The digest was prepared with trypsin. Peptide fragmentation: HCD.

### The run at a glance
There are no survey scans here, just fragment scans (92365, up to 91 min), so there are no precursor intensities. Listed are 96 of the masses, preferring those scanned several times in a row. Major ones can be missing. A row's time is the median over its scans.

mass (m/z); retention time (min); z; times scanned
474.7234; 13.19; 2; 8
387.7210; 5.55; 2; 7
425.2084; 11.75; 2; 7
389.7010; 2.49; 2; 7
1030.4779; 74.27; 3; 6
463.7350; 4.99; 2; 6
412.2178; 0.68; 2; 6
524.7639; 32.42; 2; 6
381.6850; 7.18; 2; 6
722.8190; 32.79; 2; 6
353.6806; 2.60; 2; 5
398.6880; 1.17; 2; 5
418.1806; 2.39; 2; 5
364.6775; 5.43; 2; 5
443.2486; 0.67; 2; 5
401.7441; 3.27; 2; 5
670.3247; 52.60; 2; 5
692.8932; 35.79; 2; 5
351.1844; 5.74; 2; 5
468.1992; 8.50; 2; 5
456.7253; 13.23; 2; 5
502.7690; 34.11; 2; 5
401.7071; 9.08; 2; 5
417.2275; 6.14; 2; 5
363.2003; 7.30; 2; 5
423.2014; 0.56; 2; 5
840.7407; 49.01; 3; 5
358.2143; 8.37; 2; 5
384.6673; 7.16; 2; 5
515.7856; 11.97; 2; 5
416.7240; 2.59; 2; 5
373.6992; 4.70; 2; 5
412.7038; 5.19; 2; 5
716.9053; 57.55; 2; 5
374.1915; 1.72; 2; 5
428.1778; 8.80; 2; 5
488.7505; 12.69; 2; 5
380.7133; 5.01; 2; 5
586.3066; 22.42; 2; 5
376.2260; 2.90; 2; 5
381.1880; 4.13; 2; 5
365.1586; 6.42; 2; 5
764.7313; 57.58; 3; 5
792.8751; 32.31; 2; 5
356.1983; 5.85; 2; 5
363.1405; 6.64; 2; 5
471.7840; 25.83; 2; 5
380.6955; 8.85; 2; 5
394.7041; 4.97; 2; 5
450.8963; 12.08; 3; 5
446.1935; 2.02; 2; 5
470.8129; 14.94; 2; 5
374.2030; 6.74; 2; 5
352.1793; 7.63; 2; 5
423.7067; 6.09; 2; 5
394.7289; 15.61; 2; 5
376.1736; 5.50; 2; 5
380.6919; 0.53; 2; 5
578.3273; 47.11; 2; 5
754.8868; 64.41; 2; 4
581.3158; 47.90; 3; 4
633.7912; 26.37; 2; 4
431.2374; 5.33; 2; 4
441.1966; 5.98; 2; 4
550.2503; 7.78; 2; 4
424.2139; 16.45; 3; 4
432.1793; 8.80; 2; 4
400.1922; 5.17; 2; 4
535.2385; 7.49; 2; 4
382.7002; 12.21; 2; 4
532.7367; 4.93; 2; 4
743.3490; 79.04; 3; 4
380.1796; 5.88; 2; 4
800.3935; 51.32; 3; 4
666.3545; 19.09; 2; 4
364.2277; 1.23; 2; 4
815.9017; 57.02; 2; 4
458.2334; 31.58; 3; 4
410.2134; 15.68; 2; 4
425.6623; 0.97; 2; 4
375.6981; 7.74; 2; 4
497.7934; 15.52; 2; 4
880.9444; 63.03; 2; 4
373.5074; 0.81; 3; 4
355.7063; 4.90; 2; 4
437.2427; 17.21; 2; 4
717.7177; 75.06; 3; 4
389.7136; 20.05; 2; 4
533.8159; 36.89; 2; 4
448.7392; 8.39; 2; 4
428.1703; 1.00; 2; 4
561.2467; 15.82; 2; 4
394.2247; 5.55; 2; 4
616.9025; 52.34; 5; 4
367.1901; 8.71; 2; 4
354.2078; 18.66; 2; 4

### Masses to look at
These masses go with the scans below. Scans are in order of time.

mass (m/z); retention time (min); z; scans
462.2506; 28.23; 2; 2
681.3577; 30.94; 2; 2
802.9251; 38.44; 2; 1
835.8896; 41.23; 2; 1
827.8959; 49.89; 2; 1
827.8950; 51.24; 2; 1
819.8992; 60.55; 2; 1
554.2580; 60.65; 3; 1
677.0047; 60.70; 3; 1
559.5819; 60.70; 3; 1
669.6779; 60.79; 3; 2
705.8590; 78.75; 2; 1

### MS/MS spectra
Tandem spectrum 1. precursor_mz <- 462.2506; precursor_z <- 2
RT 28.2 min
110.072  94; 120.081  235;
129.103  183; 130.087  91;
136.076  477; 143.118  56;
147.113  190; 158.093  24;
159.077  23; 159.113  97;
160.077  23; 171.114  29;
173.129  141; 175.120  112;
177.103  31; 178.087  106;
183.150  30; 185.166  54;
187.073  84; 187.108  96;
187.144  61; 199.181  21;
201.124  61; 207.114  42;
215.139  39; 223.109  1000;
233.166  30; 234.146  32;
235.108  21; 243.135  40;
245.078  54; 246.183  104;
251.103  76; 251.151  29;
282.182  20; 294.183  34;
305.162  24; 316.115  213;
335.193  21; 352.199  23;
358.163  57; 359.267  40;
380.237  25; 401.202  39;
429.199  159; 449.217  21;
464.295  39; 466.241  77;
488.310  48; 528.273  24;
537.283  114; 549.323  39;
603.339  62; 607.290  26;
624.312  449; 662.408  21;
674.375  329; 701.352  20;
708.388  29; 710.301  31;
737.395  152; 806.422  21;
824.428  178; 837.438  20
Top hit: VSISAGSFR, almost certain
Fragment annotation: {"y1": 175.12, "y4": 466.24, "y5": 537.28, "y6": 624.31, "y7": 737.40, "y8": 824.43, "b2": 187.11, "y1-NH3": 158.09, "y2-NH3": 305.16, "y4-NH3": 449.22, "y6-NH3": 607.29, "y8-H2O": 806.42, "b3-H2O": 282.18, "a2": 159.11, "F immonium": 120.08}

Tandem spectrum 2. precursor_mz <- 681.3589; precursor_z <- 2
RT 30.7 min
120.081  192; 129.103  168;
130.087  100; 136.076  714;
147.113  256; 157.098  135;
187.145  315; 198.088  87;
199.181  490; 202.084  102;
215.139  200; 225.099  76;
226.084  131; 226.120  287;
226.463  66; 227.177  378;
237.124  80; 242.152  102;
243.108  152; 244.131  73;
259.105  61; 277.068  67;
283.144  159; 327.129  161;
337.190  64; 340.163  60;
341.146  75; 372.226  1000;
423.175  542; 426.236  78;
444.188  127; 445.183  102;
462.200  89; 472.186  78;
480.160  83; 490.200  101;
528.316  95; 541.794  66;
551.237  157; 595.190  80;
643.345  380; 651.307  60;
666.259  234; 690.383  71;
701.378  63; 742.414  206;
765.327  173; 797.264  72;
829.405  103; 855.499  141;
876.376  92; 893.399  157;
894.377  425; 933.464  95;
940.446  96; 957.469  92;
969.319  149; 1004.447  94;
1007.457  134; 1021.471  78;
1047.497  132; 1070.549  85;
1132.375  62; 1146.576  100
Top hit: KSVAAASGM(ox)LDAPK, less likely
Fragment annotation: {"y1": 147.11, "y12": 1146.58, "b6": 528.32, "b11": 1047.50, "y1-H2O": 129.10, "y1-NH3": 130.09}

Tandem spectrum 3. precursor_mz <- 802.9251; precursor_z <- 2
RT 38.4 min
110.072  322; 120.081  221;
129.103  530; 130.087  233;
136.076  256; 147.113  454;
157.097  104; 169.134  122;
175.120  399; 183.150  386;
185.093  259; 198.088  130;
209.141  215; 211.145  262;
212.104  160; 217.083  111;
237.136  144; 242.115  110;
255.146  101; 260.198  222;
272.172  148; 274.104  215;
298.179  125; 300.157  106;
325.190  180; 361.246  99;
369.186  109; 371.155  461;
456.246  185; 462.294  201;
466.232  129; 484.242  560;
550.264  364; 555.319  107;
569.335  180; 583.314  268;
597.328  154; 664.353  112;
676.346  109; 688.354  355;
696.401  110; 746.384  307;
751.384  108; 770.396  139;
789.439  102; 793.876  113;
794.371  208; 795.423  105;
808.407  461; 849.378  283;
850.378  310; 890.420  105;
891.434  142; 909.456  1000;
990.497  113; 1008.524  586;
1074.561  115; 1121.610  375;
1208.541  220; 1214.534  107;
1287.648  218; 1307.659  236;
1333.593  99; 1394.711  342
Top hit: LPSGELVTGSSDTTLK, almost certain
Fragment annotation: {"y1": 147.11, "y2": 260.20, "y3": 361.25, "y4": 462.29, "y6": 664.35, "y7": 751.38, "y8": 808.41, "y9": 909.46, "y10": 1008.52, "y11": 1121.61, "y14": 1394.71, "y15²⁺": 746.38, "b2": 211.15, "b3": 298.18, "b5": 484.24, "b6": 597.33, "b7": 696.40, "y1-H2O": 129.10, "y1-NH3": 130.09, "b5-H2O": 466.23, "a2": 183.15, "a5": 456.25, "a6": 569.34, "int PS-CO": 157.10, "int PS": 185.09, "int DT": 217.08, "int PSG": 242.12, "int SGE": 274.10, "int GEL": 300.16, "int PSGE": 371.16, "int PSGELV": 583.31}

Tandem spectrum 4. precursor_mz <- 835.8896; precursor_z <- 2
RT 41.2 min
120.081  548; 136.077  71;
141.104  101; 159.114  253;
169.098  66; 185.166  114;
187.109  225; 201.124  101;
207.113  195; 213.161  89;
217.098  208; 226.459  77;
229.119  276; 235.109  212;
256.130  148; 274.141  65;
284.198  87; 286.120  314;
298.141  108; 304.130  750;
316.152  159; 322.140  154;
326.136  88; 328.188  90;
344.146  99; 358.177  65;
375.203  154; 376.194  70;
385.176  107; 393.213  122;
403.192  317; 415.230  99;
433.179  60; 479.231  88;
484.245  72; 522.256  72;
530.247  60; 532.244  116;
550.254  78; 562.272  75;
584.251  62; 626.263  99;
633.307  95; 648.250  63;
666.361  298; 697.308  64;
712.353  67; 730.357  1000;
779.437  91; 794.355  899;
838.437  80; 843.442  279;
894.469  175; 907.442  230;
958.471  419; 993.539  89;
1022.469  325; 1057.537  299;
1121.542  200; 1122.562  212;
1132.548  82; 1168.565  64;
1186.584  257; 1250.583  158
Top hit: FSSVEVDLPAM(ox)M(ox)GQK, almost certain
Fragment annotation: {"y4": 479.23, "y5": 626.26, "y6": 697.31, "y7": 794.36, "y8": 907.44, "y9": 1022.47, "y10": 1121.54, "y11": 1250.58, "b2": 235.11, "b3": 322.14, "b5": 550.25, "y4-CH4SO": 415.23, "y5-CH4SO": 562.27, "y6-CH4SO": 633.31, "y7-CH4SO": 730.36, "y8-CH4SO": 843.44, "y9-CH4SO": 958.47, "y10-CH4SO": 1057.54, "y11-CH4SO": 1186.58, "b2-H2O": 217.10, "b3-H2O": 304.13, "b5-H2O": 532.24, "a2": 207.11, "a5": 522.26, "int SSV-H2O": 256.13, "int SSV": 274.14, "int SVE-H2O": 298.14, "int SVE": 316.15, "int EVD-H2O": 326.14, "int VEV": 328.19, "int EVD": 344.15, "int PAM(ox)M(ox)GQ": 648.25, "F immonium": 120.08}

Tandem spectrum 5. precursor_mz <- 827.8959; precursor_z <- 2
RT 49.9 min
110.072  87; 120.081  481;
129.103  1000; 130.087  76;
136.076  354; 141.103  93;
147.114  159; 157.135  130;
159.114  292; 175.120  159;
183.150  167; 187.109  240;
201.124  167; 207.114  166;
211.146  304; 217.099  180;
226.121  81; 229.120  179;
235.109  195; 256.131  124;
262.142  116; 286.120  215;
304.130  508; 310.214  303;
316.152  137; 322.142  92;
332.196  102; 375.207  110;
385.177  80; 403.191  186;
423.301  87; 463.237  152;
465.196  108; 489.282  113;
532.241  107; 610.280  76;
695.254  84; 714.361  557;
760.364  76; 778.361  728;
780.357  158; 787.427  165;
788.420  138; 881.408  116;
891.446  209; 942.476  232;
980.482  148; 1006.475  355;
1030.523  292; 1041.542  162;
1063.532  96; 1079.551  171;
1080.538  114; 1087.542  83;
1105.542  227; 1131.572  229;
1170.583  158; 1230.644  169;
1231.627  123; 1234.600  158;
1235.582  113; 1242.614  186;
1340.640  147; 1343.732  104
Relative to scan 4, the neutral mass is about 15.99 Da lighter. Recurring here: that scan's b2 and b3. Moved by the same mass: that scan's y4 to 463.24, y5 to 610.28, y7 to 778.36, y8 to 891.45, y9 to 1006.48.
Top hit: FSSVEVDLPAM(ox)MGQK, highly likely
Fragment annotation: {"y1": 147.11, "y3": 332.20, "y4": 463.24, "y5": 610.28, "y7": 778.36, "y8": 891.45, "y9": 1006.48, "y10": 1105.54, "y11": 1234.60, "b2": 235.11, "b3": 322.14, "y1-H2O": 129.10, "y1-NH3": 130.09, "y7-CH4SO": 714.36, "y9-CH4SO": 942.48, "y10-CH4SO": 1041.54, "y10-H2O": 1087.54, "y11-CH4SO": 1170.58, "b2-H2O": 217.10, "b3-H2O": 304.13, "b5-H2O": 532.24, "a2": 207.11, "int SVE": 316.15, "F immonium": 120.08}

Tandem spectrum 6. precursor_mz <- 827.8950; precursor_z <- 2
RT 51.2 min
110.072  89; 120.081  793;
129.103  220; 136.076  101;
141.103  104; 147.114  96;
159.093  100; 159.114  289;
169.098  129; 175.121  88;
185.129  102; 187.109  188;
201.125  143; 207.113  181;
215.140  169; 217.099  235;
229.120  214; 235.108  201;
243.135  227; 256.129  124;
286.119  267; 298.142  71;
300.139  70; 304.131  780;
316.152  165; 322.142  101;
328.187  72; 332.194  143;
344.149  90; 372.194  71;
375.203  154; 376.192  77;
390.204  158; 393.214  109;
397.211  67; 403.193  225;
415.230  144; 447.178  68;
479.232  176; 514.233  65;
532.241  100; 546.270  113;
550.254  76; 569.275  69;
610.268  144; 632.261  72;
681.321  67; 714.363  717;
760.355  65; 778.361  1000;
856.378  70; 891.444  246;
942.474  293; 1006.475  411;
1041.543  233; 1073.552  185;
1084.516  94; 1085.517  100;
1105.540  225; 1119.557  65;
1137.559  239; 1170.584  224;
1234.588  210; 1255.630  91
The same precursor as scan 5. A modification may sit on another residue here, which would move the fragments between the two sites. Recurring here: scan 5's y1, y3, y5, y7, y8, y9, y10 and y11.
Top hit: FSSVEVDLPAMM(ox)GQK, almost certain
Fragment annotation: {"y1": 147.11, "y3": 332.19, "y4": 479.23, "y5": 610.27, "y7": 778.36, "y8": 891.44, "y9": 1006.48, "y10": 1105.54, "y11": 1234.59, "b2": 235.11, "b3": 322.14, "b5": 550.25, "y1-H2O": 129.10, "y4-CH4SO": 415.23, "y5-CH4SO": 546.27, "y7-CH4SO": 714.36, "y9-CH4SO": 942.47, "y10-CH4SO": 1041.54, "y11-CH4SO": 1170.58, "b2-H2O": 217.10, "b3-H2O": 304.13, "b5-H2O": 532.24, "a2": 207.11, "int PA-CO": 141.10, "int SV-CO": 159.11, "int PA": 169.10, "int SV": 187.11, "int VE-CO": 201.13, "int VE": 229.12, "int SVE-H2O": 298.14, "int PAM": 300.14, "int SVE": 316.15, "int VEV": 328.19, "int EVD": 344.15, "int DLPA": 397.21, "int PAMM(ox)": 447.18, "int PAMM(ox)GQ": 632.26, "F immonium": 120.08}

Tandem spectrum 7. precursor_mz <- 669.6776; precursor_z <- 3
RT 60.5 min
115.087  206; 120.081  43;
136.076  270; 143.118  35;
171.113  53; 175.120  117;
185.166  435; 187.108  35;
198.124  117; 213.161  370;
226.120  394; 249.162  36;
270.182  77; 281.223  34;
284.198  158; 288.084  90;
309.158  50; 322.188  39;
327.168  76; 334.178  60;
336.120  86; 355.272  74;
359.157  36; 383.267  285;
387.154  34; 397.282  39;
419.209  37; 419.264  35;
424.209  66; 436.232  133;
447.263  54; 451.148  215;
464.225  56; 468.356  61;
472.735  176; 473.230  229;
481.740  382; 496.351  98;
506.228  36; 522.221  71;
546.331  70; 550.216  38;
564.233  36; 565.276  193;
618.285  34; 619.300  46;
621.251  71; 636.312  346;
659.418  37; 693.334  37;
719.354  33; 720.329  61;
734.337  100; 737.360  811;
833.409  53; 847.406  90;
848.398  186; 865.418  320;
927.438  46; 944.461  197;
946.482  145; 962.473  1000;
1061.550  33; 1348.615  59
Top hit: IVIGLYGDDVPQTAENFR, almost certain
Fragment annotation: {"y1": 175.12, "y2": 322.19, "y3": 436.23, "y4": 565.28, "y5": 636.31, "y6": 737.36, "y7": 865.42, "y8": 962.47, "y8²⁺": 481.74, "y9": 1061.55, "y12": 1348.62, "b2": 213.16, "b4": 383.27, "b5": 496.35, "b6": 659.42, "b9": 946.48, "y3-NH3": 419.21, "y6-H2O": 719.35, "y6-NH3": 720.33, "y7-H2O": 847.41, "y7-NH3": 848.40, "y7-H2O²⁺": 424.21, "y8-H2O": 944.46, "y8-H2O²⁺": 472.74, "y8-NH3²⁺": 473.23, "a2": 185.17, "a4": 355.27, "a5": 468.36, "int IG-CO": 143.12, "int IG": 171.11, "int PQ-CO": 198.12, "int PQ": 226.12, "int VIG": 270.18, "int IGL": 284.20, "int GDD": 288.08, "int PQT-H2O": 309.16, "int PQT": 327.17, "int GLY": 334.18, "int YGD": 336.12, "int GDDV": 387.15, "int IGLY": 447.26, "int YGDD": 451.15, "F immonium": 120.08, "Y immonium": 136.08}

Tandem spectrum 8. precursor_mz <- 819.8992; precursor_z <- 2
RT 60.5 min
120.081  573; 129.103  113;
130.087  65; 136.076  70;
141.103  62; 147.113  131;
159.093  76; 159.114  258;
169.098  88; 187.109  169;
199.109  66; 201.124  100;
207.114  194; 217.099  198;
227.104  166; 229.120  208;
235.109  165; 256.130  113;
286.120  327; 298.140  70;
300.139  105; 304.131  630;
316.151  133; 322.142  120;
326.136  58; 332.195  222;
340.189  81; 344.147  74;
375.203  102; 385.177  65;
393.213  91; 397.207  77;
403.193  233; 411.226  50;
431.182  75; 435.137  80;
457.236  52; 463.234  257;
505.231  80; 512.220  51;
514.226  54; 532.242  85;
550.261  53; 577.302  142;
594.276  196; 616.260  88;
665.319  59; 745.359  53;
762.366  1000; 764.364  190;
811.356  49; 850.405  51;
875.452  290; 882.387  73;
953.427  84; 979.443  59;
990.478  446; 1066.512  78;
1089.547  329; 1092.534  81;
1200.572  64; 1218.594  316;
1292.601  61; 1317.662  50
Compared with scan 6, this peptide measures about 15.99 Da lighter. Shared peaks include that scan's b2, b3, y1 and y3. Shifted by that mass: scan 6's y4 to 463.23, y5 to 594.28, y7 to 762.37, y8 to 875.45, y9 to 990.48.
Top hit: FSSVEVDLPAMMGQK, almost certain
Fragment annotation: {"y1": 147.11, "y3": 332.20, "y4": 463.23, "y5": 594.28, "y6": 665.32, "y7": 762.37, "y8": 875.45, "y9": 990.48, "y10": 1089.55, "y11": 1218.59, "y12": 1317.66, "b2": 235.11, "b3": 322.14, "y1-H2O": 129.10, "y1-NH3": 130.09, "y11-H2O": 1200.57, "b2-H2O": 217.10, "b3-H2O": 304.13, "b5-H2O": 532.24, "a2": 207.11, "int PA-CO": 141.10, "int SV-CO": 159.11, "int PA": 169.10, "int SV": 187.11, "int VE-CO": 201.12, "int VE": 229.12, "int SVE-H2O": 298.14, "int PAM": 300.14, "int SVE": 316.15, "int EVD-H2O": 326.14, "int EVD": 344.15, "int DLPA": 397.21, "int PAMM": 431.18, "int PAMMGQ": 616.26, "F immonium": 120.08}

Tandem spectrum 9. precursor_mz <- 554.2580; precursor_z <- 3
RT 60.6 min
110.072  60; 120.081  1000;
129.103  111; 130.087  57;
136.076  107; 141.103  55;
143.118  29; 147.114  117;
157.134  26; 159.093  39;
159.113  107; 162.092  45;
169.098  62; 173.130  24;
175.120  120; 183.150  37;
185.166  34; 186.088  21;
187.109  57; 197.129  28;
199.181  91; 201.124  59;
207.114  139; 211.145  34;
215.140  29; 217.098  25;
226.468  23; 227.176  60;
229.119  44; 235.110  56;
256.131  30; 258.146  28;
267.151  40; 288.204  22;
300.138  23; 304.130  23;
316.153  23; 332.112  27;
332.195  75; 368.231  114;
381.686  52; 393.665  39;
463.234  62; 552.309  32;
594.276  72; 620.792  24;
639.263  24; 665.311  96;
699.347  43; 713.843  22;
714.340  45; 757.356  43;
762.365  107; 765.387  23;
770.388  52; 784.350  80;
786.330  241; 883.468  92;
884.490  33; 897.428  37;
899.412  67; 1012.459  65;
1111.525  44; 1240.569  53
Against scan 8, the neutral mass is about 21.97 Da heavier. Shared peaks include that scan's b2, y1, y3, y4, y5, y6 and y7. Shifted by that mass: that scan's y9 to 1012.46, y10 to 1111.53, y11 to 1240.57.
Top hit: FSSVEVDLPAMMGQK + a sodium ion in place of a proton (+21.982 Da) (site open), highly likely
Fragment annotation: {"y1": 147.11, "y3": 332.20, "y4": 463.23, "y5": 594.28, "y6": 665.31, "y7": 762.37, "y7²⁺": 381.69, "y9": 1012.46, "y10": 1111.53, "y11": 1240.57, "y11²⁺": 620.79, "y13²⁺": 713.84, "y14²⁺": 757.36, "b2": 235.11, "b7": 786.33, "b8": 899.41, "y1-H2O": 129.10, "y1-NH3": 130.09, "y2-NH3": 258.15, "b2-H2O": 217.10, "b3-H2O": 304.13, "a2": 207.11, "int PA-CO": 141.10, "int SV-CO": 159.11, "int PA": 169.10, "int LP-CO": 183.15, "int GQ": 186.09, "int SV": 187.11, "int VE-CO": 201.12, "int LP": 211.15, "int VE": 229.12, "int PAM": 300.14, "int SVE": 316.15, "F immonium": 120.08}

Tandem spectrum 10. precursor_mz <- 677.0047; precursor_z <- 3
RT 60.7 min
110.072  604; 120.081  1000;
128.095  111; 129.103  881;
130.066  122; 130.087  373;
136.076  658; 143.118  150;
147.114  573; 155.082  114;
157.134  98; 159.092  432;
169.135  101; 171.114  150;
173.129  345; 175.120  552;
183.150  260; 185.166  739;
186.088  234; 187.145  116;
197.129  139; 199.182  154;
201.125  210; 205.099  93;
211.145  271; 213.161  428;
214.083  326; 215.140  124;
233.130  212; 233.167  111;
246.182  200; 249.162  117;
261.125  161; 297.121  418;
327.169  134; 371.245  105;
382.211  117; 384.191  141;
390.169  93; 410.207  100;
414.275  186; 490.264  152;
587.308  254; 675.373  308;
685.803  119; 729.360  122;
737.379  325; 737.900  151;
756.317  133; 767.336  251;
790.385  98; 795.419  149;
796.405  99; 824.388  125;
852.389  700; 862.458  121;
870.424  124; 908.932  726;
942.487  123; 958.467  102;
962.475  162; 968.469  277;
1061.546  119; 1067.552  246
Top hit: IVIGLYGDDVPQTAENFR and a sodium ion in place of a proton (+21.982 Da), position not fixed by the fragments, about even
Fragment annotation: {"y1": 175.12, "y8": 962.48, "y9": 1061.55, "y12²⁺": 685.80, "y13²⁺": 767.34, "y15²⁺": 852.39, "y16²⁺": 908.93, "y17²⁺": 958.47, "b2": 213.16, "b9": 968.47, "b10": 1067.55, "a2": 185.17, "int PQT": 327.17, "F immonium": 120.08, "Y immonium": 136.08}

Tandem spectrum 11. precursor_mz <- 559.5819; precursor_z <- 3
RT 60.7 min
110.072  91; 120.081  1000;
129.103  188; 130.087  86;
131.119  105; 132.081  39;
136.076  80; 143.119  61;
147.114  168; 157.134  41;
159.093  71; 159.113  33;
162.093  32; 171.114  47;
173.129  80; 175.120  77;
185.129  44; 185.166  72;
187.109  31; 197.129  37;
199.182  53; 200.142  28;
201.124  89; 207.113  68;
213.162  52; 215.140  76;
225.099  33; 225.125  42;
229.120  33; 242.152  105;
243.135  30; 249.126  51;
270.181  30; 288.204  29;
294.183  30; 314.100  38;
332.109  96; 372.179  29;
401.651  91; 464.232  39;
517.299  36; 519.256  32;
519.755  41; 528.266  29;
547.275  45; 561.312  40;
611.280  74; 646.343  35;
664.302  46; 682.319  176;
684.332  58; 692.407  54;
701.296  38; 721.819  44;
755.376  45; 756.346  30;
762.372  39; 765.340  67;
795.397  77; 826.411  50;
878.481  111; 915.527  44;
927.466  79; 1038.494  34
Top hit: FSSVEVDLPAMMGQK, carrying a calcium ion in place of two protons (+37.947 Da) at an undetermined site, less likely
Fragment annotation: {"y1": 147.11, "y7": 762.37, "y13²⁺": 721.82, "y14²⁺": 765.34, "y1-H2O": 129.10, "y1-NH3": 130.09, "a2": 207.11, "F immonium": 120.08}

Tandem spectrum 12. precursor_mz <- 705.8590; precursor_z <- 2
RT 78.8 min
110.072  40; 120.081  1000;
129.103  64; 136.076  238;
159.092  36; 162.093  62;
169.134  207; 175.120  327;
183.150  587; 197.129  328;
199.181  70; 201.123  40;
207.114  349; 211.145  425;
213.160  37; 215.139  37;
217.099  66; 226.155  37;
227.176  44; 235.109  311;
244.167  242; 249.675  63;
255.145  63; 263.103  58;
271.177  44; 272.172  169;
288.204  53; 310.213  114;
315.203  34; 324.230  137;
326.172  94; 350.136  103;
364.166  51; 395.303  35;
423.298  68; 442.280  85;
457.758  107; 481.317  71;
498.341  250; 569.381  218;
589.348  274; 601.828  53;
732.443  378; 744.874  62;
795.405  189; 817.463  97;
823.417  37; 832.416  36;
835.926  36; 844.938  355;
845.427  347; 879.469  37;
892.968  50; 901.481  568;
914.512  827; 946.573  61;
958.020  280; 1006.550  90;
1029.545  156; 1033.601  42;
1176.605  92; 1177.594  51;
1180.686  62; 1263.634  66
Top hit: FSFDPLDFGIPR, almost certain
Fragment annotation: {"y1": 175.12, "y2": 272.17, "y4": 442.28, "y5": 589.35, "y7": 817.46, "y8": 914.51, "y8²⁺": 457.76, "y9": 1029.55, "y10": 1176.61, "y11": 1263.63, "b2": 235.11, "y2-NH3": 255.15, "b2-H2O": 217.10, "b3-H2O": 364.17, "a2": 207.11, "int DPL": 326.17, "int SFD": 350.14, "F immonium": 120.08}

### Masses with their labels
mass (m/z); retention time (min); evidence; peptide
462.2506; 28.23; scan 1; VSISAGSFR
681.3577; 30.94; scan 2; KSVAAASGM(ox)LDAPK (only a guess)
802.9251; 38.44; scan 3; LPSGELVTGSSDTTLK
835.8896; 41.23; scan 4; FSSVEVDLPAM(ox)M(ox)GQK
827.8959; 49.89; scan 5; FSSVEVDLPAM(ox)MGQK
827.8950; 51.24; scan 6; FSSVEVDLPAMM(ox)GQK
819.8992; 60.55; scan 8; FSSVEVDLPAMMGQK
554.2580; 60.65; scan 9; FSSVEVDLPAMMGQK, carrying a sodium ion in place of a proton (+21.982 Da) at an undetermined site
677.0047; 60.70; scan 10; IVIGLYGDDVPQTAENFR and a sodium ion in place of a proton (+21.982 Da), position not fixed by the fragments (only a guess)
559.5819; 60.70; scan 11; FSSVEVDLPAMMGQK plus a calcium ion in place of two protons (+37.947 Da), site not determined (only a guess)
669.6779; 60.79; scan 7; IVIGLYGDDVPQTAENFR
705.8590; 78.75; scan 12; FSFDPLDFGIPR